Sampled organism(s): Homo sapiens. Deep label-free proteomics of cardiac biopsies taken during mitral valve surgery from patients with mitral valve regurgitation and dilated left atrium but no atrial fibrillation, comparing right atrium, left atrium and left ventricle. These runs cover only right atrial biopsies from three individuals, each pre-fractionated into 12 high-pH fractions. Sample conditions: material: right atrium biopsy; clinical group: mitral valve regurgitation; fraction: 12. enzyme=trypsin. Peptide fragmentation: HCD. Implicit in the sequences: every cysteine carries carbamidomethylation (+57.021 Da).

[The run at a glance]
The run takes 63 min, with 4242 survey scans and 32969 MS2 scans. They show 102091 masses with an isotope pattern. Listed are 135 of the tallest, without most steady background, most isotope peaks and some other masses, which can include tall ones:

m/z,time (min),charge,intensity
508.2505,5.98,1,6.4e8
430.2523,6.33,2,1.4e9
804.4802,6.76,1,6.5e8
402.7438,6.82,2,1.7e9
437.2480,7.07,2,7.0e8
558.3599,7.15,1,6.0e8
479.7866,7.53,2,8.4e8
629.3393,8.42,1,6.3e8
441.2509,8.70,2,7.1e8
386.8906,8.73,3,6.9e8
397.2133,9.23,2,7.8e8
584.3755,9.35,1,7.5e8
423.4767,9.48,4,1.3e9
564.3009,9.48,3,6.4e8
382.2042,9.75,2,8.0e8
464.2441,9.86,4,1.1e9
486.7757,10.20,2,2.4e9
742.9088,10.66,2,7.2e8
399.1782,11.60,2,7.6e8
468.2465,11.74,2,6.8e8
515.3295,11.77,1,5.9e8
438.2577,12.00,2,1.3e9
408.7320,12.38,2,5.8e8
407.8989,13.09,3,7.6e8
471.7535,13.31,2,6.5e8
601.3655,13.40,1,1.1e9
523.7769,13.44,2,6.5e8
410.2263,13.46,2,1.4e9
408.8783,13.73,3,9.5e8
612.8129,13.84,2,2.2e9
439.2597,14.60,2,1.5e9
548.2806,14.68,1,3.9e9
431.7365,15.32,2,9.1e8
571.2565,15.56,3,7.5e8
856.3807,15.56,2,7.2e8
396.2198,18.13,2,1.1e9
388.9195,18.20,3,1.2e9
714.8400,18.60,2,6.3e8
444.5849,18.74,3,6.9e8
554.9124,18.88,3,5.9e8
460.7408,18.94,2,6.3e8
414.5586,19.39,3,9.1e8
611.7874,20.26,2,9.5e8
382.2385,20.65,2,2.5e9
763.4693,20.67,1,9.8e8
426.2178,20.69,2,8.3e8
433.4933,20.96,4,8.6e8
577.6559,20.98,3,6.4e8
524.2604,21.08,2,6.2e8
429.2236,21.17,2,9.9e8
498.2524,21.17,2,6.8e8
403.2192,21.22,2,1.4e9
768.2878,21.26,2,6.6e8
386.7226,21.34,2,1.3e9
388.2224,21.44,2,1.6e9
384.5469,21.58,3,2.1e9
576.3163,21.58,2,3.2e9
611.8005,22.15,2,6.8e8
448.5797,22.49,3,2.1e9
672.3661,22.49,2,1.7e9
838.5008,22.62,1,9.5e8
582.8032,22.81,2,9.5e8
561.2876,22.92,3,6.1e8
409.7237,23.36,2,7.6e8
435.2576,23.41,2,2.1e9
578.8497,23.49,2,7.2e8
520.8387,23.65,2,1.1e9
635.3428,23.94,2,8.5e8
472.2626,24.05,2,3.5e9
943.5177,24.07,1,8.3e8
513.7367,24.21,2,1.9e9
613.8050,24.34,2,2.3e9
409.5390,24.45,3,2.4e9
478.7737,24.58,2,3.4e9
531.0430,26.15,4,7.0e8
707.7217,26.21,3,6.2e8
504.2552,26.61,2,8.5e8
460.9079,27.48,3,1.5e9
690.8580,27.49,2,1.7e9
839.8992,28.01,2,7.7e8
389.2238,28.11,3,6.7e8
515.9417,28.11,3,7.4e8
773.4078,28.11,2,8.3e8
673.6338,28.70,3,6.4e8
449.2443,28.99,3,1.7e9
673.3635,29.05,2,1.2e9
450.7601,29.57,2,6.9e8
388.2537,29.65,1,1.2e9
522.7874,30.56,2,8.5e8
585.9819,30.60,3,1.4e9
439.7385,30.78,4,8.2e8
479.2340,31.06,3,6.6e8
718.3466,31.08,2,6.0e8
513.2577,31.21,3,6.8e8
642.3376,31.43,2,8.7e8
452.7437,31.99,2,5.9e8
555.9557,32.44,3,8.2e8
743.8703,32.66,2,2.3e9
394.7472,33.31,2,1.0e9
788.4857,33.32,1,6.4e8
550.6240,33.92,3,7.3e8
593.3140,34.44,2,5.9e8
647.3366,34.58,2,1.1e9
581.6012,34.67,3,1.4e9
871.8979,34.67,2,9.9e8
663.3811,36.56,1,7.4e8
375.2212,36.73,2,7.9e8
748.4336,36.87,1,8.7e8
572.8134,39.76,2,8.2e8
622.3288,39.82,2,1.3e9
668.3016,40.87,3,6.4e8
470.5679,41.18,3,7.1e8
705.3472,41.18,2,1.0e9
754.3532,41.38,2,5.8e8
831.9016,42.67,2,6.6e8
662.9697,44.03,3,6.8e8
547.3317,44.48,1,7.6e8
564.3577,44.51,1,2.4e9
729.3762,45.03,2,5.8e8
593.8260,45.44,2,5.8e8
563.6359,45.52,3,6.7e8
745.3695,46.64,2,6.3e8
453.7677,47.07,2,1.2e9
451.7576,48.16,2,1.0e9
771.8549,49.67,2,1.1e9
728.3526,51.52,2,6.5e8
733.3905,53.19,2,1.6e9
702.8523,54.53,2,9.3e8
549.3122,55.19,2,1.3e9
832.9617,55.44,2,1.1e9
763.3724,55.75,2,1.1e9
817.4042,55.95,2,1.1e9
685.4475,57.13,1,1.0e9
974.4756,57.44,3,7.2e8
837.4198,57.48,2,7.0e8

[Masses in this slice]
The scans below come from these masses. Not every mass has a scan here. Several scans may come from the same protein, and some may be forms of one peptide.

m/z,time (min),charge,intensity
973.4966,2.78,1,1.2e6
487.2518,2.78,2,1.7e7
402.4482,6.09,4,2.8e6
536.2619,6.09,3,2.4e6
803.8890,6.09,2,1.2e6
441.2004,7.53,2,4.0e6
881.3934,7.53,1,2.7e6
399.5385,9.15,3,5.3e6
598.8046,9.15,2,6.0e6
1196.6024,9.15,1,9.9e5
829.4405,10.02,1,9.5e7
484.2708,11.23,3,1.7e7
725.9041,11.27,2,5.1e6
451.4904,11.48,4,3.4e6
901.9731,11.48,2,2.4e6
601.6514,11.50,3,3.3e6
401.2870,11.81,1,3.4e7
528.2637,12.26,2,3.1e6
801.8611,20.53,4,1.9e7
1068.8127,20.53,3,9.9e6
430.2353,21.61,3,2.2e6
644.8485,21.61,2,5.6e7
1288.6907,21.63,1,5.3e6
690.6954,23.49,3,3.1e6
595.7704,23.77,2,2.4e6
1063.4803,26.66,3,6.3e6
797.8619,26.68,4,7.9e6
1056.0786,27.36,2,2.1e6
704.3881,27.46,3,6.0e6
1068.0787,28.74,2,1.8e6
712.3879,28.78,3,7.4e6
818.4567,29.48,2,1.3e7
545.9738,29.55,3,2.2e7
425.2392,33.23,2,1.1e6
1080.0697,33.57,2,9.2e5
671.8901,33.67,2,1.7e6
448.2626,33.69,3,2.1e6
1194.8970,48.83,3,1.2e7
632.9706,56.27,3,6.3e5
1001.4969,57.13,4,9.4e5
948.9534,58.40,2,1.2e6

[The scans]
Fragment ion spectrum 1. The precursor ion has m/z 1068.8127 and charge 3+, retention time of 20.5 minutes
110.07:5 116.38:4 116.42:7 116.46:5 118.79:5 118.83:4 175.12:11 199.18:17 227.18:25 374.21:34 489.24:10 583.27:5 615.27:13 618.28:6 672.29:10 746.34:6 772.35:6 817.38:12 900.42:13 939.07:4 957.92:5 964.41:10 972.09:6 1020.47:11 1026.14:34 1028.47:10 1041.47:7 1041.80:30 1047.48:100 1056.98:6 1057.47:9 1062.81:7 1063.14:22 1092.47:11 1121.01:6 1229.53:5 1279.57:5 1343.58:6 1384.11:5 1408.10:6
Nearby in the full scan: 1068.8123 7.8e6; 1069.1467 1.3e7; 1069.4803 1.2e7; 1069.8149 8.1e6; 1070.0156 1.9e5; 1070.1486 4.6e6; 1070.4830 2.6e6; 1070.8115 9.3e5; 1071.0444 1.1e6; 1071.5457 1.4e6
Likeliest peptide: LLVSM[Oxidation]CQGNRDENQSINHQM[Oxidation]AQEDAQR
Chance of being right: 0.99
Protein: Annexin A7 (ANXA7, P20073)
Assignments: {"p-CH4SO^3+": 1047.48, "y3": 374.21, "b2": 227.18, "p-NH3^3+": 1063.14, "a2": 199.18, "y10^2+": 615.27, "y8-CH4SO": 900.42, "y7": 817.38, "y1": 175.12, "y9": 1092.47, "y8": 964.41, "y11^2+": 672.29, "y4": 489.24, "y9-CH4SO": 1028.47, "b18^2+ iso1": 1057.47, "p-H2O^3+": 1062.81, "y11": 1343.58, "y6": 746.34, "y13^2+": 772.35, "y5": 618.28, "b19^2+": 1121.01, "b18^2+": 1056.98, "y10-CH4SO^2+": 583.27, "H immonium": 110.07, "y10": 1229.53, "y11-CH4SO": 1279.57, "y16^2+": 957.92}

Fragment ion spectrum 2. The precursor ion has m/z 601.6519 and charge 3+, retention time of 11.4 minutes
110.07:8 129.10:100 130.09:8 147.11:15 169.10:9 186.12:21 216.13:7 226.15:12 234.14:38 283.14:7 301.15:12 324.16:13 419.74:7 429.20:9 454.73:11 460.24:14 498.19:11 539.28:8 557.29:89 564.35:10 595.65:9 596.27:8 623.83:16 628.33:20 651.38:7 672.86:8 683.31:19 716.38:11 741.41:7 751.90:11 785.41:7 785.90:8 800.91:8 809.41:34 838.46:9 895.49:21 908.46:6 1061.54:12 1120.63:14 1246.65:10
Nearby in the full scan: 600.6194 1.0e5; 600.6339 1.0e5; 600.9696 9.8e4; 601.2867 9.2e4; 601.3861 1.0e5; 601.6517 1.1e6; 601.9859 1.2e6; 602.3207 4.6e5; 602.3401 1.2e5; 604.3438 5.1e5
Likeliest peptide: GKDASHSPKGPLAPPESK
Chance of being right: 0.99
Protein: Nascent polypeptide-associated complex subunit alpha, muscle-specific form (NACA, E9PAV3)
Assignments: {"y1-H2O": 129.10, "y5": 557.29, "y2": 234.14, "y16^2+": 809.41, "b2": 186.12, "y9": 895.49, "y6": 628.33, "b7": 683.31, "b13^2+": 623.83, "y1": 147.11, "y11": 1120.63, "y4": 460.24, "internal-PPE": 324.16, "b3": 301.15, "internal-PK": 226.15, "y15^2+": 751.90, "y14^2+": 716.38, "b9^2+": 454.73, "b13": 1246.65, "internal-PKGPLA": 564.35, "p-H2O^3+": 595.65, "y8": 838.46, "b2-NH3": 169.10, "b16^2+ iso1": 785.90, "H immonium": 110.07, "b6": 596.27, "y1-NH3": 130.09, "y13^2+": 672.86, "y5-H2O": 539.28, "y16-NH3^2+": 800.91, "y8^2+": 419.74, "y2-H2O": 216.13, "b16^2+": 785.41, "b3-H2O": 283.14, "y7": 741.41, "b9": 908.46}

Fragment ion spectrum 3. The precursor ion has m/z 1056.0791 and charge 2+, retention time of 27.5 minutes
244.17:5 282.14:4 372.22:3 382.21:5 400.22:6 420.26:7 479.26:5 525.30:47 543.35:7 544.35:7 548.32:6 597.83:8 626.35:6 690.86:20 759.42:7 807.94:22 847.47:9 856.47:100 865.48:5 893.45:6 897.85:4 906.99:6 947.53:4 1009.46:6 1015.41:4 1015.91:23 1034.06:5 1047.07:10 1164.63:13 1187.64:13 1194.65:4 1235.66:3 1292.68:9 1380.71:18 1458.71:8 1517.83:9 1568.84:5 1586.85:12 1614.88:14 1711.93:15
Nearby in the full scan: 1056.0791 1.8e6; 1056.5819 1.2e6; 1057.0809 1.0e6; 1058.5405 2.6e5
Likeliest peptide: GGLATPPPKGAPTTPAATPPSPK
Chance of being right: 0.99
Protein: Nascent polypeptide-associated complex subunit alpha, muscle-specific form (NACA, E9PAV3)
Assignments: {"y18^2+": 856.47, "y5": 525.30, "y17^2+": 807.94, "y18": 1711.93, "y17": 1614.88, "y12": 1164.63, "b18": 1586.85, "p-H2O^2+": 1047.07, "y14": 1292.68, "y16": 1517.83, "y9-H2O": 847.47, "y16^2+": 759.42, "internal-PPPK": 420.26, "y19^2+": 906.99, "internal-PPPKGA": 548.32, "b5": 400.22, "y6": 626.35, "y9": 865.48, "b5-H2O": 382.21, "y2": 244.17, "b18-H2O": 1568.84, "b6-H2O": 479.26, "b11": 947.53, "internal-PPS": 282.14, "a5": 372.22, "y13": 1235.66}

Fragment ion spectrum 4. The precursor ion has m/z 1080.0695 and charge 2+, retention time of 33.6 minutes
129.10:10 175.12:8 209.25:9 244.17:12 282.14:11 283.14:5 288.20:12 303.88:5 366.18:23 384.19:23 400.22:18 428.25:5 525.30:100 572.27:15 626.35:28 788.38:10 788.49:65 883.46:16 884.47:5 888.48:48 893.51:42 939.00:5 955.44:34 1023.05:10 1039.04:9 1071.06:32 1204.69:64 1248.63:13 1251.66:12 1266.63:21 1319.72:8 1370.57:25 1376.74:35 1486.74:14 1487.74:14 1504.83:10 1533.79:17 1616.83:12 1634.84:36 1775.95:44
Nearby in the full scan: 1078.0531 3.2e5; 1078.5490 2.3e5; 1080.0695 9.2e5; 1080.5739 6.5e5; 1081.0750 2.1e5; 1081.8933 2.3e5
Likeliest peptide: GGPATPSSKGDPTLPAVTPPSPK
Chance of being right: 0.99
Protein: Nascent polypeptide-associated complex subunit alpha, muscle-specific form (NACA, E9PAV3)
Assignments: {"y5": 525.30, "y12": 1204.69, "y18^2+": 888.48, "y18": 1775.95, "y9": 893.51, "b18": 1634.84, "y14": 1376.74, "b11": 955.44, "p-H2O^2+": 1071.06, "y6": 626.35, "b5-H2O": 366.18, "b5": 384.19, "b14": 1266.63, "internal-PSSK": 400.22, "b17": 1533.79, "internal-PSSKGD": 572.27, "b14-H2O": 1248.63, "y2": 244.17, "b18-H2O": 1616.83, "internal-PPS": 282.14, "y21^2+": 1023.05, "y1-H2O": 129.10, "y15": 1504.83, "y13": 1319.72, "y4": 428.25, "y19^2+": 939.00, "b4": 283.14}

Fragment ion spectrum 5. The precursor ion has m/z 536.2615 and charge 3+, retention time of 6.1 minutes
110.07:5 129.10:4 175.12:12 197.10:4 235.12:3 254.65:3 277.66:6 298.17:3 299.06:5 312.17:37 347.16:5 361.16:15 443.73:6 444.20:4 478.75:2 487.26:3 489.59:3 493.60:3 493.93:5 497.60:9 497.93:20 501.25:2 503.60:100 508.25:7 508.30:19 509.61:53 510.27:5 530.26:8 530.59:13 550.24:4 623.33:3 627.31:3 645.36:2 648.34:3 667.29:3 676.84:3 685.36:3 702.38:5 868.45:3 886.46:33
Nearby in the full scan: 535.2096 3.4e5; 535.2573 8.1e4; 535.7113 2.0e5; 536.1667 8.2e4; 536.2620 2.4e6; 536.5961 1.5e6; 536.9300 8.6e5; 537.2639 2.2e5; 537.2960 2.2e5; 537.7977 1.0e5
Likeliest peptide: GRSPRS[Phospho]PSGHPHVR
Chance of being right: 0.98
Protein: Palladin (PALLD, Q8WX93)
Assignments: {"p-H3PO4^3+": 503.60, "b6-H3PO4^2+": 312.17, "y8": 886.46, "y4": 508.30, "b6^2+": 361.16, "p-NH3^3+": 530.59, "y1": 175.12, "p-H2O^3+": 530.26, "b5^2+": 277.66, "y8^2+": 443.73, "H immonium": 110.07, "y6": 702.38, "b8-H2O^2+": 444.20, "b10^2+": 550.24, "b2-NH3": 197.10, "y12-H3PO4^2+": 648.34, "b6-H3PO4": 623.33, "y8-H2O": 868.45, "y4^2+": 254.65, "b12^2+": 667.29, "internal-HP": 235.12, "b10-H3PO4^2+": 501.25, "y5": 645.36}

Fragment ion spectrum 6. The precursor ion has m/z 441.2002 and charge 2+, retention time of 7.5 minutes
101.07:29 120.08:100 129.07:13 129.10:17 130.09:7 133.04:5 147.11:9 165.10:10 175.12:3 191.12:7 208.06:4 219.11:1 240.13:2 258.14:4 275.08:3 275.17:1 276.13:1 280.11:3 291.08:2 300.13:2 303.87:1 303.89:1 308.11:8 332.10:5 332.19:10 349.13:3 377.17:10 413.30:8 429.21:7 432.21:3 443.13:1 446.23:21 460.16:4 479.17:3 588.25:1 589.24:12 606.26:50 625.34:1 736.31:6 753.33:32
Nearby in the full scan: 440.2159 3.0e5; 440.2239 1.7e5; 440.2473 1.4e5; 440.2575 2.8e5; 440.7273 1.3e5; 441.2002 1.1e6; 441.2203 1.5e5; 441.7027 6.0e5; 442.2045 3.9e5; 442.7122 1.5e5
Likeliest peptide: GAFCNGQK
Chance of being right: 0.99
Protein: Inositol monophosphatase 1 (IMPA1, P29218)
Assignments: {"F immonium": 120.08, "y5": 606.26, "y6": 753.33, "a2": 101.07, "y4": 446.23, "y1-H2O": 129.10, "b2": 129.07, "y5-NH3": 589.24, "y3": 332.19, "y6^2+": 377.17, "y1": 147.11, "internal-FC": 308.11, "y4-NH3": 429.21, "y1-NH3": 130.09, "internal-AF-CO": 191.12, "y6-NH3": 736.31, "internal-CNG": 332.10, "C(cam) immonium": 133.04, "y2-NH3": 258.14, "internal-CNGQ": 460.16, "internal-FCNG": 479.17, "internal-CN": 275.08, "internal-FC-CO": 280.11, "internal-NGQ": 300.13, "b3": 276.13, "y2": 275.17, "internal-AF": 219.11}

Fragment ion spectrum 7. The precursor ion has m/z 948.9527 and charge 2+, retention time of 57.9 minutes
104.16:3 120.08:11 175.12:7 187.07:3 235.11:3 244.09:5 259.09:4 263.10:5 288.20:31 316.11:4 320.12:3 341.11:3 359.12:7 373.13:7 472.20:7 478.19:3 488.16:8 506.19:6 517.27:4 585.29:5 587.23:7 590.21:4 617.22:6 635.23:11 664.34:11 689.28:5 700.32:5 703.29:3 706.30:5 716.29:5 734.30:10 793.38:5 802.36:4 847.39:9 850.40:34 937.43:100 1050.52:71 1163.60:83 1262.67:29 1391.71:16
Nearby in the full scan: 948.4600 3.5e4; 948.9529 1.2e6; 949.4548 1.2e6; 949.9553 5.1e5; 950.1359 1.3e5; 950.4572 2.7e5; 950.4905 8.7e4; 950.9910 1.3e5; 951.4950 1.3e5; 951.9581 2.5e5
Likeliest peptide: FDGGEEVLISGEFNDLR
Chance of being right: 0.99
Protein: 2,4-dienoyl-CoA reductase [(3E)-enoyl-CoA-producing], mitochondrial (DECR1, Q16698)
Assignments: {"y8": 937.43, "y10": 1163.60, "y9": 1050.52, "y7": 850.40, "y2": 288.20, "y11": 1262.67, "y12": 1391.71, "F immonium": 120.08, "y5": 664.34, "b6": 635.23, "b7": 734.30, "internal-DGGE": 359.12, "internal-GGEE": 373.13, "y1": 175.12, "b5": 506.19, "b6-H2O": 617.22, "internal-GGE": 244.09, "b7-H2O": 716.29, "b2": 263.10, "y6": 793.38, "a7": 706.30, "internal-EE": 259.09, "internal-GEE": 316.11, "y4": 517.27, "internal-GE": 187.07, "b3": 320.12, "a2": 235.11, "a5": 478.19}

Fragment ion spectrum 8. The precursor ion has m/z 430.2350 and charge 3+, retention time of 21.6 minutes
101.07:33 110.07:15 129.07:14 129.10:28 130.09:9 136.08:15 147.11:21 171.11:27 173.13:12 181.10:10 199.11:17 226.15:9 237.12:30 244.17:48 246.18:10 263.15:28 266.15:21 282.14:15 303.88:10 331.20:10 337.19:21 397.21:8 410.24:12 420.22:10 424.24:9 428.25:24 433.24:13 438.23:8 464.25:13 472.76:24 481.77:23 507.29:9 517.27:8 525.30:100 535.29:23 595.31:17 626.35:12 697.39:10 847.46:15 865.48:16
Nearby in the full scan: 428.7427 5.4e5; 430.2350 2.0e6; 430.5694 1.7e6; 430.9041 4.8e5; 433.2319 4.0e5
Likeliest peptide: GAPTPPAATPPSPK
Chance of being right: 0.99
Protein: Nascent polypeptide-associated complex subunit alpha, muscle-specific form (NACA, E9PAV3)
Assignments: {"y5": 525.30, "y2": 244.17, "a2": 101.07, "y5^2+": 263.15, "y1-H2O": 129.10, "internal-PT-CO": 171.11, "y10-H2O^2+": 472.76, "y4": 428.25, "y10^2+": 481.77, "internal-PTPPAA": 535.29, "internal-PPA": 266.15, "y1": 147.11, "internal-PPAA": 337.19, "internal-PT": 199.11, "y9": 865.48, "internal-PPS": 282.14, "y9-H2O": 847.46, "b2": 129.07, "internal-PTPPA": 464.25, "y9^2+": 433.24, "y6": 626.35, "y4-H2O": 410.24, "y3": 331.20, "internal-PT-H2O": 181.10, "y7": 697.39, "y1-NH3": 130.09, "y2-H2O": 226.15, "y5-H2O": 507.29, "internal-PPAAT": 438.23}

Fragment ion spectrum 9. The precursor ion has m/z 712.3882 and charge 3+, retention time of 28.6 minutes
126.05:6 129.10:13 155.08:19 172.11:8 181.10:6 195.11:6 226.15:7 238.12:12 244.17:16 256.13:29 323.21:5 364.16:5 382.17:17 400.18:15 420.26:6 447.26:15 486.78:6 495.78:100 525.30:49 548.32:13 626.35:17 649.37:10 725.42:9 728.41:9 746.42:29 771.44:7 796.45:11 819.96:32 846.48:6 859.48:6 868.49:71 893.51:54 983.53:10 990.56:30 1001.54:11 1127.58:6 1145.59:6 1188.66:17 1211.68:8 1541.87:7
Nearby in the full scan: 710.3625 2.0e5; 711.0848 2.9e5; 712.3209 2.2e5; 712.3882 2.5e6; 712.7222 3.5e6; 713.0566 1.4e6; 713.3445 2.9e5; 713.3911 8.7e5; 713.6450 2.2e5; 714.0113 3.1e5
Likeliest peptide: GSPGTPPPKGAPTPPAVTPPSPK
Chance of being right: 0.99
Protein: Nascent polypeptide-associated complex subunit alpha, muscle-specific form (NACA, E9PAV3)
Assignments: {"y10^2+": 495.78, "y18^2+": 868.49, "y9": 893.51, "y5": 525.30, "y17^2+": 819.96, "y10": 990.56, "internal-PGT": 256.13, "internal-PG": 155.08, "b5-H2O": 382.17, "y6": 626.35, "y12": 1188.66, "y2": 244.17, "b5": 400.18, "y9^2+": 447.26, "y1-H2O": 129.10, "internal-PPPKGA": 548.32, "internal-PGT-H2O": 238.12, "y8": 796.45, "y7": 725.42, "y16^2+": 771.44, "y16": 1541.87, "y2-H2O": 226.15, "internal-PPPK": 420.26, "y18-H2O^2+": 859.48, "internal-PP": 195.11, "b13": 1145.59, "y10-H2O^2+": 486.78, "b13-H2O": 1127.58, "internal-PPK": 323.21}

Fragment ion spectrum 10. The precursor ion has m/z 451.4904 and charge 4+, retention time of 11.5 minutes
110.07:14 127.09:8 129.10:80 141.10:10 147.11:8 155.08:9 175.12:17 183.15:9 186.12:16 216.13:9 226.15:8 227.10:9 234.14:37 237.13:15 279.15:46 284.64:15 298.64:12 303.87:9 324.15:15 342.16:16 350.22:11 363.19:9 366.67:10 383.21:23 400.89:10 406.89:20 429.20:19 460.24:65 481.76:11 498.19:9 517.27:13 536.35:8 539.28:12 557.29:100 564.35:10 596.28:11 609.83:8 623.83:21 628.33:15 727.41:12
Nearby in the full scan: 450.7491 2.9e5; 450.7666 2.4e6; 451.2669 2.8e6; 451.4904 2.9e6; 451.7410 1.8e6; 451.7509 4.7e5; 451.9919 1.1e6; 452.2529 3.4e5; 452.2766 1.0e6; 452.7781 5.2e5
Same neutral mass as scan 2, in a different charge state and at about the same time. The peaks in common include scan 2's b2, b6, b13^2+, y1, y2, y4, y5 and y6.
Likeliest peptide: GKDASHSPKGPLAPPESK
Chance of being right: 0.99
Protein: Nascent polypeptide-associated complex subunit alpha, muscle-specific form (NACA, E9PAV3)
Assignments: {"y5": 557.29, "y1-H2O": 129.10, "y4": 460.24, "y5^2+": 279.15, "y2": 234.14, "b13^2+": 623.83, "b7^2+": 342.16, "b2": 186.12, "internal-PPE": 324.15, "y6": 628.33, "H immonium": 110.07, "b6^2+": 298.64, "y5-H2O": 539.28, "b6": 596.28, "internal-PKGPLA": 564.35, "internal-GP": 155.08, "internal-PE": 227.10, "y3": 363.19, "y2-H2O": 216.13, "internal-PK": 226.15, "y1": 147.11, "internal-GP-CO": 127.09}

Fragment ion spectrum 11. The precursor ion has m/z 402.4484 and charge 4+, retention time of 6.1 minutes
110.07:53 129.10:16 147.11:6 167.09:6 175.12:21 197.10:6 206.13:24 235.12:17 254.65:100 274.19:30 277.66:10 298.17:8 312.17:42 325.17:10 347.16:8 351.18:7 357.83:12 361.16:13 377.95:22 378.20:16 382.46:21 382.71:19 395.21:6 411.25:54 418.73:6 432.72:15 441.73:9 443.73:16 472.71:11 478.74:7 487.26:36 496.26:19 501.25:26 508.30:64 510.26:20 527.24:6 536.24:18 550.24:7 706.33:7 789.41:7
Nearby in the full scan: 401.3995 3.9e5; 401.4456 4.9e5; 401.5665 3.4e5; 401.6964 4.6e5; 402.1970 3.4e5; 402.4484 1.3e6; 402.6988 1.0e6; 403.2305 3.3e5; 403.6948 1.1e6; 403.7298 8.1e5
The same neutral mass as scan 5, at another charge and at about the same time. Shared peaks include that scan's b5^2+, b6^2+, b10^2+, y1, y4, y4^2+ and y8^2+.
Likeliest peptide: GRSPRS[Phospho]PSGHPHVR
Chance of being right: 0.80
Not ruled out: GRS[Phospho]PRSPSGHPHVR 0.20
Protein: Palladin (PALLD, Q8WX93)
Assignments, assuming the first: {"y4^2+": 254.65, "y4": 508.30, "y3": 411.25, "H immonium": 110.07, "b6-H3PO4^2+": 312.17, "y2": 274.19, "b10-H3PO4^2+": 501.25, "y3^2+": 206.13, "p-H3PO4^4+": 377.95, "y1": 175.12, "internal-HP": 235.12, "y8^2+": 443.73, "p-H3PO4^4+ iso1": 378.20, "b9-H3PO4^2+": 432.72, "b6^2+": 361.16, "b9-H2O^2+": 472.71, "b5^2+": 277.66, "b10^2+": 550.24, "y7": 789.41, "b2-NH3": 197.10, "y7^2+": 395.21}

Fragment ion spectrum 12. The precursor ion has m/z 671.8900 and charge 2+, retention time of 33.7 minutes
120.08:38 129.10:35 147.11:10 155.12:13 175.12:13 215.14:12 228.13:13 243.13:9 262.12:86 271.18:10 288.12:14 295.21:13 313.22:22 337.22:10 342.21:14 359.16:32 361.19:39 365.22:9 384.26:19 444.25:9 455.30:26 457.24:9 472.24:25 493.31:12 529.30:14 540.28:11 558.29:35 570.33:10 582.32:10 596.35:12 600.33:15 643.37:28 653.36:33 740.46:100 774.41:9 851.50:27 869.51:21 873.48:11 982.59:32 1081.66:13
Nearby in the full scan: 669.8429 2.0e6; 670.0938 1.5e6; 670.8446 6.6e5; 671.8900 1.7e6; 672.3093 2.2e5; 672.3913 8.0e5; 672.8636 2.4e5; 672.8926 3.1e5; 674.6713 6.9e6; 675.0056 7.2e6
Likeliest peptide: FNVIQ[Deamidated]PGPIKTK
Chance of being right: 0.90
Protein: 2,4-dienoyl-CoA reductase [(3E)-enoyl-CoA-producing], mitochondrial (DECR1, Q16698)
Assignments: {"y7": 740.46, "b2": 262.12, "b3": 361.19, "F immonium": 120.08, "y1-H2O": 129.10, "y9": 982.59, "y8-H2O": 851.50, "y8": 869.51, "y10": 1081.66, "internal-PGPIK": 493.31, "internal-IQ[Deamidated]-CO": 215.14, "y1": 147.11, "internal-IQ[Deamidated]": 243.13, "internal-PGPI": 365.22, "b4-NH3": 457.24}

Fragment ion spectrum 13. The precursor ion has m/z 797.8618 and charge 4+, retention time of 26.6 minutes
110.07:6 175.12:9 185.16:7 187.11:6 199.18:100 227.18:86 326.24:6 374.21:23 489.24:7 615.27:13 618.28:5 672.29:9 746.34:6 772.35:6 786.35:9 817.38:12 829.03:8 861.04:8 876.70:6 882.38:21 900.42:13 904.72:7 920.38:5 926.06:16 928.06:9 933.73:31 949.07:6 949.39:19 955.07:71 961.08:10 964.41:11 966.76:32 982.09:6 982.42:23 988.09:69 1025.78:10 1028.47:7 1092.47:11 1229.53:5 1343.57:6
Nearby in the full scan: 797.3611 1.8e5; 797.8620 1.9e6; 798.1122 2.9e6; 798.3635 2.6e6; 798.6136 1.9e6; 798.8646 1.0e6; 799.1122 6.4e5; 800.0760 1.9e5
Compared with scan 1, this peptide measures about 16.00 Da lighter. The peaks in common include scan 1's y7, y8, y9, y10, y10^2+, y11, y11^2+ and y13^2+.
Likeliest peptide: LLVSMCQGNRDENQSINHQM[Oxidation]AQEDAQR
Chance of being right: 0.99
Protein: Annexin A7 (ANXA7, P20073)
Assignments: {"a2": 199.18, "b2": 227.18, "y24^3+": 955.07, "y25^3+": 988.09, "y3": 374.21, "y22^3+": 882.38, "y23^3+": 926.06, "y8-CH4SO": 900.42, "y10^2+": 615.27, "y7": 817.38, "y9": 1092.47, "y8": 964.41, "y26^3+": 1025.78, "y11^2+": 672.29, "y20^3+": 786.35, "y1": 175.12, "y21^3+": 829.03, "y9-CH4SO": 1028.47, "y4": 489.24, "b3": 326.24, "y6": 746.34, "y13^2+": 772.35, "H immonium": 110.07, "y11": 1343.57, "internal-VS": 187.11, "y5": 618.28, "y10": 1229.53}

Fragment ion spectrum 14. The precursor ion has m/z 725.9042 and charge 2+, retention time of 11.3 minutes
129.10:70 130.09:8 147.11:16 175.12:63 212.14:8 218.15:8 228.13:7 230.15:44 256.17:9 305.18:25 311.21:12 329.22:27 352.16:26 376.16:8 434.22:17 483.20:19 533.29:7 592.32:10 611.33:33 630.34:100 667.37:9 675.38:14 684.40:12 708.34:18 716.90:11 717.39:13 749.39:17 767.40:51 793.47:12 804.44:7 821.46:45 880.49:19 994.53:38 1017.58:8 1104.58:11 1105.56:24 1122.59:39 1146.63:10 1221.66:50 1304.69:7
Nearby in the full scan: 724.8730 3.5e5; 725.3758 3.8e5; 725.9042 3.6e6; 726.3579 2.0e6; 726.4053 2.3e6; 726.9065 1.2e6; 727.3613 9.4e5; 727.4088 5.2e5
Likeliest peptide: TKVQNIHPVESAK
Chance of being right: 0.99
Protein: Nucleobindin-2 (NUCB2, P80303)
Assignments: {"y6": 630.34, "y1-H2O": 129.10, "y7": 767.40, "y11": 1221.66, "b7": 821.46, "b2": 230.15, "y10": 1122.59, "y9": 994.53, "y11^2+": 611.33, "b3": 329.22, "y3": 305.18, "y10-NH3": 1105.56, "y8": 880.49, "y4": 434.22, "y7-H2O": 749.39, "y1": 147.11, "y12^2+": 675.38, "p-NH3^2+": 717.39, "b3-H2O": 311.21, "a7": 793.47, "b6": 684.40, "y10-H2O": 1104.58, "p-H2O^2+": 716.90, "b10": 1146.63, "b6-NH3": 667.37, "b2-H2O": 212.14, "y2": 218.15, "b9": 1017.58, "y1-NH3": 130.09, "b12": 1304.69, "b7-NH3": 804.44, "y5": 533.29, "internal-VQ": 228.13}

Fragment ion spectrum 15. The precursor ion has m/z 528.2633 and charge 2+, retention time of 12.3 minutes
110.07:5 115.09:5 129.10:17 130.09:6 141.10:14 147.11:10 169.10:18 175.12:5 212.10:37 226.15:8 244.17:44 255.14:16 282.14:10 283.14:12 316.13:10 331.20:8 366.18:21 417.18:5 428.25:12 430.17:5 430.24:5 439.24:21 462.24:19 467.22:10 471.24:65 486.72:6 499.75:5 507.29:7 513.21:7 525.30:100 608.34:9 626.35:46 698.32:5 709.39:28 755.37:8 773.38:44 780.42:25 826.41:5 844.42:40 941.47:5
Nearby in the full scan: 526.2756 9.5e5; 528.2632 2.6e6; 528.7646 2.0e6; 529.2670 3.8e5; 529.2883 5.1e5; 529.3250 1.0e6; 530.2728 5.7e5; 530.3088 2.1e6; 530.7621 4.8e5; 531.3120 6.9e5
Likeliest peptide: GGPAM[Oxidation]TPPSPK
Chance of being right: 0.99
Protein: Nascent polypeptide-associated complex subunit alpha, muscle-specific form (NACA, E9PAV3)
Assignments: {"y5": 525.30, "y9^2+": 471.24, "y6": 626.35, "y7": 773.38, "y2": 244.17, "y8": 844.42, "b3": 212.10, "y7-CH4SO": 709.39, "y8-CH4SO": 780.42, "y9-CH4SO^2+": 439.24, "b5-CH4SO": 366.18, "y9-H2O^2+": 462.24, "internal-PA": 169.10, "y1-H2O": 129.10, "a4": 255.14, "internal-PA-CO": 141.10, "b4": 283.14, "y4": 428.25, "b6-CH4SO": 467.22, "internal-PPS": 282.14, "y1": 147.11, "internal-PAM[Oxidation]": 316.13, "y6-H2O": 608.34, "y3": 331.20, "y7-H2O": 755.37, "y2-H2O": 226.15, "y5-H2O": 507.29, "b6-H2O": 513.21, "y1-NH3": 130.09, "internal-PAM[Oxidation]T": 417.18, "y9": 941.47, "y8-H2O": 826.41, "b5": 430.17, "y10^2+": 499.75}

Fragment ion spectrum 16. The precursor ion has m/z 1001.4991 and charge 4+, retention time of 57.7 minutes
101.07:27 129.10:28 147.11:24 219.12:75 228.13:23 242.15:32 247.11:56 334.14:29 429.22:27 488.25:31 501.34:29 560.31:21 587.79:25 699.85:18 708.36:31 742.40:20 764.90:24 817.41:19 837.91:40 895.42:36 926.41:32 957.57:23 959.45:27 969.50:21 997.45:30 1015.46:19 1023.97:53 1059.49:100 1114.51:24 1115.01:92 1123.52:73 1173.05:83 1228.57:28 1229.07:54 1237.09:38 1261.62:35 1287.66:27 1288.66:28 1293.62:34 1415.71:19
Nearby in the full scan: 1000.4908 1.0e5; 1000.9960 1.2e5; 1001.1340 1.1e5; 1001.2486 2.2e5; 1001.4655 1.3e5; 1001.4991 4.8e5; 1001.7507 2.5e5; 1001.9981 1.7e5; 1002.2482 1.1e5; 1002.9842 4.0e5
Likeliest peptide: unknown

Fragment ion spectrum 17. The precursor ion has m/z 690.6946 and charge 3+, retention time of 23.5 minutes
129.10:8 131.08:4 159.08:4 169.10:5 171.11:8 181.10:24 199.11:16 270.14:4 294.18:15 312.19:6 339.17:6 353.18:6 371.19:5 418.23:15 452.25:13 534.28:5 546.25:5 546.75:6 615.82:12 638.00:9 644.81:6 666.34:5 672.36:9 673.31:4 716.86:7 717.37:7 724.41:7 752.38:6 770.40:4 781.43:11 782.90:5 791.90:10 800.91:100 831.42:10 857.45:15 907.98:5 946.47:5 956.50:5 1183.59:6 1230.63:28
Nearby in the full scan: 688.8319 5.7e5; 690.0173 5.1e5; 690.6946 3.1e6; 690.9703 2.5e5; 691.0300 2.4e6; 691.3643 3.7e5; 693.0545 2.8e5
Likeliest peptide: GTPTLPATTPSSKGGPTTPSSK
Chance of being right: 0.99
Protein: Nascent polypeptide-associated complex subunit alpha, muscle-specific form (NACA, E9PAV3)
Assignments: {"y17^2+": 800.91, "y13": 1230.63, "internal-TP-H2O": 181.10, "internal-TP": 199.11, "y4": 418.23, "internal-PTL-H2O": 294.18, "y18^2+": 857.45, "b5-H2O": 452.25, "y13^2+": 615.82, "y17-H2O^2+": 791.90, "y9": 831.42, "y20^3+": 638.00, "internal-TP-CO": 171.11, "y1-H2O": 129.10, "y7": 717.37, "y15^2+": 716.86, "b4-H2O": 339.17, "internal-PTL": 312.19, "y16^2+": 752.38, "y20^2+": 956.50, "internal-PATT": 371.19, "internal-PA": 169.10, "y14^2+": 666.34, "y19^2+": 907.98, "b2": 159.08, "internal-PAT": 270.14, "a2": 131.08}

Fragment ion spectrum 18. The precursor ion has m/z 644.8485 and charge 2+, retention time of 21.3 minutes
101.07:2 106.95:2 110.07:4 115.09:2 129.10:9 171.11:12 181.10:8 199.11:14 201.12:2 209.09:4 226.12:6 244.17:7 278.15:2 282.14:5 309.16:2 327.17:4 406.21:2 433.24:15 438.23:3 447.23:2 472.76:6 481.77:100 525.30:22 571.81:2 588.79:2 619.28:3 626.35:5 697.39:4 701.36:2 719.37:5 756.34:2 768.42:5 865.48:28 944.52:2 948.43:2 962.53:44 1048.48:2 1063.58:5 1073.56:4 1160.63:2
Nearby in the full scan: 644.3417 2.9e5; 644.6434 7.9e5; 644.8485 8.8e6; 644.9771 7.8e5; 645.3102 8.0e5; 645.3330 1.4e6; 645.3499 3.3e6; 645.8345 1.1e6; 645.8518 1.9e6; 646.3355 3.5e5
Same neutral mass as scan 8, in a different charge state and at about the same time. The peaks in common include that scan's y2, y5, y6, y7, y9, y9^2+ and y10^2+.
Likeliest peptide: GAPTPPAATPPSPK
Chance of being right: 0.99
Protein: Nascent polypeptide-associated complex subunit alpha, muscle-specific form (NACA, E9PAV3)
Assignments: {"y10^2+": 481.77, "y10": 962.53, "y9": 865.48, "y5": 525.30, "y9^2+": 433.24, "internal-PT": 199.11, "internal-PT-CO": 171.11, "y1-H2O": 129.10, "internal-PT-H2O": 181.10, "y2": 244.17, "y10-H2O^2+": 472.76, "b3": 226.12, "y8": 768.42, "internal-PPS": 282.14, "y6": 626.35, "y11": 1063.58, "b4": 327.17, "y7": 697.39, "internal-PPAAT": 438.23, "y10-H2O": 944.52, "a2": 101.07, "y12-H2O^2+": 571.81, "b5-H2O": 406.21, "y12": 1160.63, "b4-H2O": 309.16}

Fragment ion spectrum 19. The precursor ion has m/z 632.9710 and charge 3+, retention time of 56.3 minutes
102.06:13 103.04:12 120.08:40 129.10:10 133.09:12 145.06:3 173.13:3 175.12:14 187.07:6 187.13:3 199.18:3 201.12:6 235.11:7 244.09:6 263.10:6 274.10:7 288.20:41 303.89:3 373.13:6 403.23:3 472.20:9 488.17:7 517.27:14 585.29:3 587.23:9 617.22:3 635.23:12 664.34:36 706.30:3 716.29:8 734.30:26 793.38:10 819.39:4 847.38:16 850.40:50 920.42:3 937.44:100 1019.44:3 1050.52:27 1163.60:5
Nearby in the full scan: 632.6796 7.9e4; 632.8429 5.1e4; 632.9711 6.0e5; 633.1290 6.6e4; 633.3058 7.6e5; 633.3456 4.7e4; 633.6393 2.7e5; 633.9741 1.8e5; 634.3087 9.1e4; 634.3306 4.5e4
Same neutral mass as scan 7, at another charge, but 2 min earlier. Shared peaks include that scan's y2, y4, y5, y6, y7, y8, y9 and y10.
Likeliest peptide: FDGGEEVLISGEFNDLR
Chance of being right: 0.99
Protein: 2,4-dienoyl-CoA reductase [(3E)-enoyl-CoA-producing], mitochondrial (DECR1, Q16698)
Assignments: {"y8": 937.44, "y7": 850.40, "y2": 288.20, "F immonium": 120.08, "y5": 664.34, "y9": 1050.52, "b7": 734.30, "b8": 847.38, "y4": 517.27, "y1": 175.12, "E immonium": 102.06, "b6": 635.23, "y6": 793.38, "b7-H2O": 716.29, "a2": 235.11, "internal-SGE": 274.10, "internal-GGE": 244.09, "internal-IS": 201.12, "b2": 263.10, "internal-GE": 187.07, "internal-GGEE": 373.13, "y10": 1163.60, "a8": 819.39, "internal-SG": 145.06, "internal-IS-CO": 173.13, "b6-H2O": 617.22, "y3": 403.23, "a7": 706.30}

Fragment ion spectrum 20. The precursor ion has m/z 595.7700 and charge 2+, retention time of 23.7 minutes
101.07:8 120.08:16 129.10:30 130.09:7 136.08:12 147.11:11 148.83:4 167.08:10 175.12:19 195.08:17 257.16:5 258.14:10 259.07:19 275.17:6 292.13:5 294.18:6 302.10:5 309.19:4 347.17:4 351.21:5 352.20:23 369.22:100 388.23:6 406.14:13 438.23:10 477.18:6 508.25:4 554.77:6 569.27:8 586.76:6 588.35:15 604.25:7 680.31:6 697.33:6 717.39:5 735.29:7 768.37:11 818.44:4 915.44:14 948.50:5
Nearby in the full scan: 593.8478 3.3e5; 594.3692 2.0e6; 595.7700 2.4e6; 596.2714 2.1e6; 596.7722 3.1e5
Likeliest peptide: QM[Oxidation]FAQMYQK
Chance of being right: 0.99
Protein: Annexin A7 (ANXA7, P20073)
Assignments: {"y1-H2O": 129.10, "b2-NH3": 259.07, "F immonium": 120.08, "y7": 915.44, "b3-NH3": 406.14, "Y immonium": 136.08, "y1": 147.11, "y6": 768.37, "y3": 438.23, "y2-NH3": 258.14, "a1": 101.07, "y4": 569.27, "b6-H2O": 735.29, "y1-NH3": 130.09, "b5-H2O": 604.25, "y5-NH3": 680.31, "p-H2O^2+": 586.76, "y5": 697.33, "y2": 275.17, "b4-NH3": 477.18, "y2-H2O": 257.16, "internal-FAQ": 347.17}

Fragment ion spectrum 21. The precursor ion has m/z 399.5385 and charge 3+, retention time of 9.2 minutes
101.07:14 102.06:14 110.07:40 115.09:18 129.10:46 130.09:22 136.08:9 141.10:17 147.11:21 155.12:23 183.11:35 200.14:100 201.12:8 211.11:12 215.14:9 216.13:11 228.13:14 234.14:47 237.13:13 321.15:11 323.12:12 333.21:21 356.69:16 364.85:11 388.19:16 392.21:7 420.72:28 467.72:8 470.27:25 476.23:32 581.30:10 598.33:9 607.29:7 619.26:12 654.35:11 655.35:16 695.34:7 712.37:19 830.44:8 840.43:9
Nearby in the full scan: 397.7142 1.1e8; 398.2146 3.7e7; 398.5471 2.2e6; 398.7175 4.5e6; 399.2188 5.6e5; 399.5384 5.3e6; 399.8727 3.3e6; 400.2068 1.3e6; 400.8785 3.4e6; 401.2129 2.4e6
Likeliest peptide: NLEGANQHVSK
Chance of being right: 0.99
Protein: ATP-dependent RNA helicase DDX42 (DDX42, Q86XP3)
Assignments: {"a2": 200.14, "y2": 234.14, "y1-H2O": 129.10, "H immonium": 110.07, "y9-H2O^2+": 476.23, "y8^2+": 420.72, "y4": 470.27, "y1-NH3": 130.09, "y1": 147.11, "y3": 333.21, "y6": 712.37, "y6^2+": 356.69, "b2": 228.13, "E immonium": 102.06, "Q immonium": 101.07, "internal-HV": 237.13, "b2-NH3": 211.11, "y2-H2O": 216.13, "y5-NH3": 581.30, "y5": 598.33, "y8": 840.43, "y6-NH3": 695.34, "y7^2+": 392.21}

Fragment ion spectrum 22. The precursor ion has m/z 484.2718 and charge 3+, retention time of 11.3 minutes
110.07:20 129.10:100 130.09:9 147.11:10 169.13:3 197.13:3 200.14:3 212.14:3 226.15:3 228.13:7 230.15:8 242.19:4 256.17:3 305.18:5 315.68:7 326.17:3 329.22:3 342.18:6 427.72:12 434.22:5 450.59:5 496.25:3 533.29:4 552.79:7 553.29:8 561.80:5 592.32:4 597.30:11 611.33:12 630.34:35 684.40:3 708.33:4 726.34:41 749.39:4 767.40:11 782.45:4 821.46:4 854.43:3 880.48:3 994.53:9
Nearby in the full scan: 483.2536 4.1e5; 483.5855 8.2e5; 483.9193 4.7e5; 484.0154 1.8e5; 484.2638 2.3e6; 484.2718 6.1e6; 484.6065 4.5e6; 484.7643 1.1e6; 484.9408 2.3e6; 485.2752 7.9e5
Same neutral mass as scan 14, in a different charge state and at about the same time. Shared peaks include that scan's y3, y4, y5, y6, y7, y8, y9 and y11^2+.
Likeliest peptide: TKVQNIHPVESAK
Chance of being right: 0.99
Protein: Nucleobindin-2 (NUCB2, P80303)
Assignments: {"y1-H2O": 129.10, "y6": 630.34, "H immonium": 110.07, "y11^2+": 611.33, "y7": 767.40, "y1": 147.11, "y9": 994.53, "y1-NH3": 130.09, "b2": 230.15, "y10-NH3^2+": 553.29, "y6^2+": 315.68, "internal-VQ": 228.13, "y10-H2O^2+": 552.79, "internal-VQN": 342.18, "y4": 434.22, "y3": 305.18, "y10^2+": 561.80, "y12^3+": 450.59, "y5": 533.29, "b7": 821.46, "y7-H2O": 749.39, "internal-PV-CO": 169.13, "y8": 880.48, "b2-H2O": 212.14, "b6": 684.40, "internal-PV": 197.13, "b3": 329.22, "y2-H2O": 200.14, "internal-PVE": 326.17}

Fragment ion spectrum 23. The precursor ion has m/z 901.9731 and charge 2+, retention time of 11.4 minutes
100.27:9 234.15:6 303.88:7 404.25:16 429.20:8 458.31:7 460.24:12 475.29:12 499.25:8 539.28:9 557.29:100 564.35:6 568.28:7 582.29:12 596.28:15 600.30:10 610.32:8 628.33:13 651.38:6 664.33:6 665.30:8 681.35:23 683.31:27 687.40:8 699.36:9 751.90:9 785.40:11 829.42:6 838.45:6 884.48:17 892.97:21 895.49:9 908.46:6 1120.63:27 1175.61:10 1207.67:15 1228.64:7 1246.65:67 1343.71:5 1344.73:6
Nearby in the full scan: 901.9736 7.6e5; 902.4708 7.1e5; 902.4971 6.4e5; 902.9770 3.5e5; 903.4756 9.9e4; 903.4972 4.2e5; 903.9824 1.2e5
The same neutral mass as scan 10, at another charge and at about the same time. Recurring here: scan 10's b6, y2, y4, y5 and y6.
Likeliest peptide: GKDASHSPKGPLAPPESK
Chance of being right: 0.99
Protein: Nascent polypeptide-associated complex subunit alpha, muscle-specific form (NACA, E9PAV3)
Assignments: {"y5": 557.29, "b13": 1246.65, "y11": 1120.63, "b7": 683.31, "p-H2O^2+": 892.97, "y12": 1207.67, "b6": 596.28, "y6": 628.33, "y4": 460.24, "b16^2+": 785.40, "b12": 1175.61, "y5-H2O": 539.28, "y15^2+": 751.90, "y9": 895.49, "b7-H2O": 665.30, "y6-H2O": 610.32, "b13-H2O": 1228.64, "y2": 234.15, "internal-PKGPLA": 564.35, "b9": 908.46, "y13": 1344.73, "b14": 1343.71}

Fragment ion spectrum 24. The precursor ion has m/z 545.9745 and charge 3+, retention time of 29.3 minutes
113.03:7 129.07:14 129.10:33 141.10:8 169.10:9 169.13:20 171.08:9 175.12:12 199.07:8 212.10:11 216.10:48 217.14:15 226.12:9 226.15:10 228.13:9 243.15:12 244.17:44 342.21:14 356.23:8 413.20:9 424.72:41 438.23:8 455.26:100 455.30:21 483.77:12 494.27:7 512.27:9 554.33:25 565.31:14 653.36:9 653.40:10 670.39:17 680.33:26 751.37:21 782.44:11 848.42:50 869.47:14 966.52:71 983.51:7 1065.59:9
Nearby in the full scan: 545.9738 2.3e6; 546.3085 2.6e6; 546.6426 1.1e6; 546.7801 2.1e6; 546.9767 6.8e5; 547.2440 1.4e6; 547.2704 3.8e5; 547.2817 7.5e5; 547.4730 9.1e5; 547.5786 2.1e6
Likeliest peptide: TNLNKVPSEVVPNPK
Chance of being right: 0.99
Protein: Nascent polypeptide-associated complex subunit alpha, muscle-specific form (NACA, E9PAV3)
Assignments: {"y4": 455.26, "y9": 966.52, "b2": 216.10, "y2": 244.17, "y1-H2O": 129.10, "y5": 554.33, "internal-LNKV": 455.30, "b6": 670.39, "internal-NKV": 342.21, "y8": 869.47, "internal-NK": 243.15, "y9^2+": 483.77, "internal-PN": 212.10, "y7": 782.44, "y6": 653.40, "y2-H2O": 226.15, "internal-PSEVV": 512.27, "internal-VPSE": 413.20, "b6-NH3": 653.36, "y4^2+": 228.13, "y10": 1065.59, "b2-NH3": 199.07, "y4-NH3": 438.23, "internal-LNK": 356.23, "b9": 983.51}

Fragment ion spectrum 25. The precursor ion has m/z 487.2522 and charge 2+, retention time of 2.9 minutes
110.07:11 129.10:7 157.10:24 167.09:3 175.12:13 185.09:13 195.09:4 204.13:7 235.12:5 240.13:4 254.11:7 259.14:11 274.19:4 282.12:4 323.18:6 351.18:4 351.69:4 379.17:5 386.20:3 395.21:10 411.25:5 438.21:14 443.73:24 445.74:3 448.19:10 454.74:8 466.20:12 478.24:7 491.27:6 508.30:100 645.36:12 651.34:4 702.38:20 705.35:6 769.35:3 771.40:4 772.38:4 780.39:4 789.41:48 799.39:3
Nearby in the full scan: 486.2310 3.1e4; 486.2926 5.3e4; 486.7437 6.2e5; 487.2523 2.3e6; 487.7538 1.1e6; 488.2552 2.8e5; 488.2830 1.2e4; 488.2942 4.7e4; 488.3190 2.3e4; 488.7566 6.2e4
Relative to scan 5, the neutral mass is about 633.27 Da lighter. Recurring here: that scan's y1, y4, y5, y6 and y8^2+.
Likeliest peptide: SPSGHPHVR
Chance of being right: 0.99
Protein: Palladin (PALLD, Q8WX93)
Assignments: {"y4": 508.30, "y7": 789.41, "y8^2+": 443.73, "a2": 157.10, "y6": 702.38, "a5": 438.21, "y1": 175.12, "b2": 185.09, "y5": 645.36, "b5": 466.20, "H immonium": 110.07, "b5-H2O": 448.19, "y7^2+": 395.21, "b3-H2O": 254.11, "p-H2O^2+": 478.24, "y4-NH3": 491.27, "y5^2+": 323.18, "internal-PSGH": 379.17, "y3": 411.25, "internal-HP": 235.12, "y6^2+": 351.69, "internal-GH": 195.09, "y2": 274.19, "y7-NH3": 772.38, "internal-SGH": 282.12, "y7-H2O": 771.40, "internal-GH-CO": 167.09, "b8": 799.39, "y7-H2O^2+": 386.20}

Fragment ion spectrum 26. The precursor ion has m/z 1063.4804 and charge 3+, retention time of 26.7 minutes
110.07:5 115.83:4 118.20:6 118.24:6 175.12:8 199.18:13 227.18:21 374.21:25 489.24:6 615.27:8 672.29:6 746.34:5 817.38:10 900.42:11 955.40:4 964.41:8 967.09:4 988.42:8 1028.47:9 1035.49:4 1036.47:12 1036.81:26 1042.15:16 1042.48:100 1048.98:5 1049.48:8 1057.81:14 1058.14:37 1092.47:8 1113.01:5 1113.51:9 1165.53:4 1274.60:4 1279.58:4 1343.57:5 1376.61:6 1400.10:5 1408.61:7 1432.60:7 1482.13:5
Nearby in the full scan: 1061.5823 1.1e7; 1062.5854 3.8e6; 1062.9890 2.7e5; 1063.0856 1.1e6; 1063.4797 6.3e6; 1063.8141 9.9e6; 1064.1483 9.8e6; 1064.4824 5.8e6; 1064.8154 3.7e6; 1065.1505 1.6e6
Same neutral mass as scan 13, in a different charge state and at about the same time. Shared peaks include scan 13's y4, y6, y7, y8, y9, y10^2+, y11 and y11^2+.
Likeliest peptide: LLVSMCQGNRDENQSINHQM[Oxidation]AQEDAQR
Chance of being right: 0.90
Protein: Annexin A7 (ANXA7, P20073)
Assignments: {"p-NH3^3+ iso1": 1058.14, "y3": 374.21, "b2": 227.18, "p-CH4SO^3+": 1042.15, "p-NH3^3+": 1057.81, "a2": 199.18, "y8-CH4SO": 900.42, "y7": 817.38, "b19^2+ iso1": 1113.51, "y9-CH4SO": 1028.47, "b18^2+ iso1": 1049.48, "y8": 964.41, "y9": 1092.47, "y1": 175.12, "y10^2+": 615.27, "y4": 489.24, "y11^2+": 672.29, "y11": 1343.57, "b19^2+": 1113.01, "H immonium": 110.07, "b18^2+": 1048.98, "y6": 746.34, "y11-CH4SO": 1279.58, "b11": 1274.60, "y10-CH4SO": 1165.53}

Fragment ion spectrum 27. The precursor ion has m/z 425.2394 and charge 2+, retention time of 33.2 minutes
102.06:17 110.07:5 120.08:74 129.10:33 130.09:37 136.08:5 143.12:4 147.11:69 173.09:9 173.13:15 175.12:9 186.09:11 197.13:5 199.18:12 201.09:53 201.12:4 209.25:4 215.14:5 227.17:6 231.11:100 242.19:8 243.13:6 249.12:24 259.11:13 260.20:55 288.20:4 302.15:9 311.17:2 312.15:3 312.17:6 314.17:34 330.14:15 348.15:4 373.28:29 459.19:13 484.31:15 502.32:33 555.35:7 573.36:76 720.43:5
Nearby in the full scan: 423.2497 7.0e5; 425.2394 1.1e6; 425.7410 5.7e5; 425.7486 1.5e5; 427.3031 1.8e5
Likeliest peptide: EFAELIK
Chance of being right: 0.99
Protein: Myotubularin-related protein 9 (MTMR9, Q96QG7)
Assignments: {"y5": 573.36, "F immonium": 120.08, "y1": 147.11, "y2": 260.20, "internal-AE": 201.09, "y1-NH3": 130.09, "internal-AEL": 314.17, "y4": 502.32, "y1-H2O": 129.10, "y3": 373.28, "a2": 249.12, "a1": 102.06, "y4-H2O": 484.31, "b3-H2O": 330.14, "b2-H2O": 259.11, "b4-H2O": 459.19, "internal-LI-CO": 199.18, "internal-AE-CO": 173.09, "y2-H2O": 242.19, "y5-H2O": 555.35, "internal-LI": 227.17, "internal-EL": 243.13, "y6": 720.43, "internal-EL-CO": 215.14, "b3": 348.15}

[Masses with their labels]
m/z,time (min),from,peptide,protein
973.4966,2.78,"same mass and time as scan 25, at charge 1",SPSGHPHVR,PALLD
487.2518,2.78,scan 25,SPSGHPHVR,PALLD
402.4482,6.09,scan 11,GRSPRS[Phospho]PSGHPHVR (site uncertain),PALLD
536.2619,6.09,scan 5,GRSPRS[Phospho]PSGHPHVR,PALLD
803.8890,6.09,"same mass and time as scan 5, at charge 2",GRSPRS[Phospho]PSGHPHVR,PALLD
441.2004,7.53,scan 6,GAFCNGQK,IMPA1
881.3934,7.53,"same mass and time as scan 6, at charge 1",GAFCNGQK,IMPA1
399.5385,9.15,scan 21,NLEGANQHVSK,DDX42
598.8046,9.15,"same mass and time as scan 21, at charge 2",NLEGANQHVSK,DDX42
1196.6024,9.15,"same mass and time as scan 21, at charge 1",NLEGANQHVSK,DDX42
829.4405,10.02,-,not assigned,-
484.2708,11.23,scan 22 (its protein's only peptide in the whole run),TKVQNIHPVESAK,NUCB2 (rests on one peptide)
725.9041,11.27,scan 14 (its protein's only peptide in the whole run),TKVQNIHPVESAK,NUCB2 (rests on one peptide)
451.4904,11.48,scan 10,GKDASHSPKGPLAPPESK,NACA
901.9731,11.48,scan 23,GKDASHSPKGPLAPPESK,NACA
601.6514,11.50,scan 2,GKDASHSPKGPLAPPESK,NACA
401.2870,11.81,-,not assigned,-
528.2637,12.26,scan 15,GGPAM[Oxidation]TPPSPK,NACA
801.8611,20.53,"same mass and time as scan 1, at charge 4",LLVSM[Oxidation]CQGNRDENQSINHQM[Oxidation]AQEDAQR,ANXA7
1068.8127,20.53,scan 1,LLVSM[Oxidation]CQGNRDENQSINHQM[Oxidation]AQEDAQR,ANXA7
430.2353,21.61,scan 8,GAPTPPAATPPSPK,NACA
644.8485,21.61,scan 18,GAPTPPAATPPSPK,NACA
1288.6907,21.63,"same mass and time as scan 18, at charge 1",GAPTPPAATPPSPK,NACA
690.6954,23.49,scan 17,GTPTLPATTPSSKGGPTTPSSK,NACA
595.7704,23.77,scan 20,QM[Oxidation]FAQMYQK,ANXA7
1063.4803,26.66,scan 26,LLVSMCQGNRDENQSINHQM[Oxidation]AQEDAQR,ANXA7
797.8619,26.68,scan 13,LLVSMCQGNRDENQSINHQM[Oxidation]AQEDAQR,ANXA7
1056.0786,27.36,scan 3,GGLATPPPKGAPTTPAATPPSPK,NACA
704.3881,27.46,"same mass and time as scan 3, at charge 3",GGLATPPPKGAPTTPAATPPSPK,NACA
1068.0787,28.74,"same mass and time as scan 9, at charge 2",GSPGTPPPKGAPTPPAVTPPSPK,NACA
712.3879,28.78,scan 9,GSPGTPPPKGAPTPPAVTPPSPK,NACA
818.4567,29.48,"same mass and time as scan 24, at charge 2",TNLNKVPSEVVPNPK,NACA
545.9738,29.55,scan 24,TNLNKVPSEVVPNPK,NACA
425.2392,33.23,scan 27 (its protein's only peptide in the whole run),EFAELIK,MTMR9 (rests on one peptide)
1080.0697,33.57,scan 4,GGPATPSSKGDPTLPAVTPPSPK,NACA
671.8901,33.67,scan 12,FNVIQ[Deamidated]PGPIKTK,DECR1
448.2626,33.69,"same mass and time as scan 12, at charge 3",FNVIQ[Deamidated]PGPIKTK,DECR1
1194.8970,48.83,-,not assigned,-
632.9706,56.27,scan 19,FDGGEEVLISGEFNDLR,DECR1
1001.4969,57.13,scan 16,not assigned,-
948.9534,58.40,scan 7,FDGGEEVLISGEFNDLR,DECR1

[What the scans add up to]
- Scans 1, 13, 20 and 26: 2 peptides of Annexin A7 (ANXA7, P20073). These scans cover residues 322-348 and 456-464 of its 488 residues.
- Scans 2, 3, 4, 8, 9, 10, 15, 17, 18, 23 and 24: 8 peptides of Nascent polypeptide-associated complex subunit alpha, muscle-specific form (NACA, E9PAV3). These scans cover residues 186-200, 938-951, 1138-1160, 1322-1366, 1380-1390, 1454-1476 and 1751-1768 of its 2078 residues.
- Scans 5, 11 and 25: 2 peptides of Palladin (PALLD, Q8WX93). These scans cover residues 1099-1112 of its 1383 residues.
- Scans 7, 12 and 19: 2 peptides of 2,4-dienoyl-CoA reductase [(3E)-enoyl-CoA-producing], mitochondrial (DECR1, Q16698). These scans cover residues 235-246 and 299-315 of its 335 residues.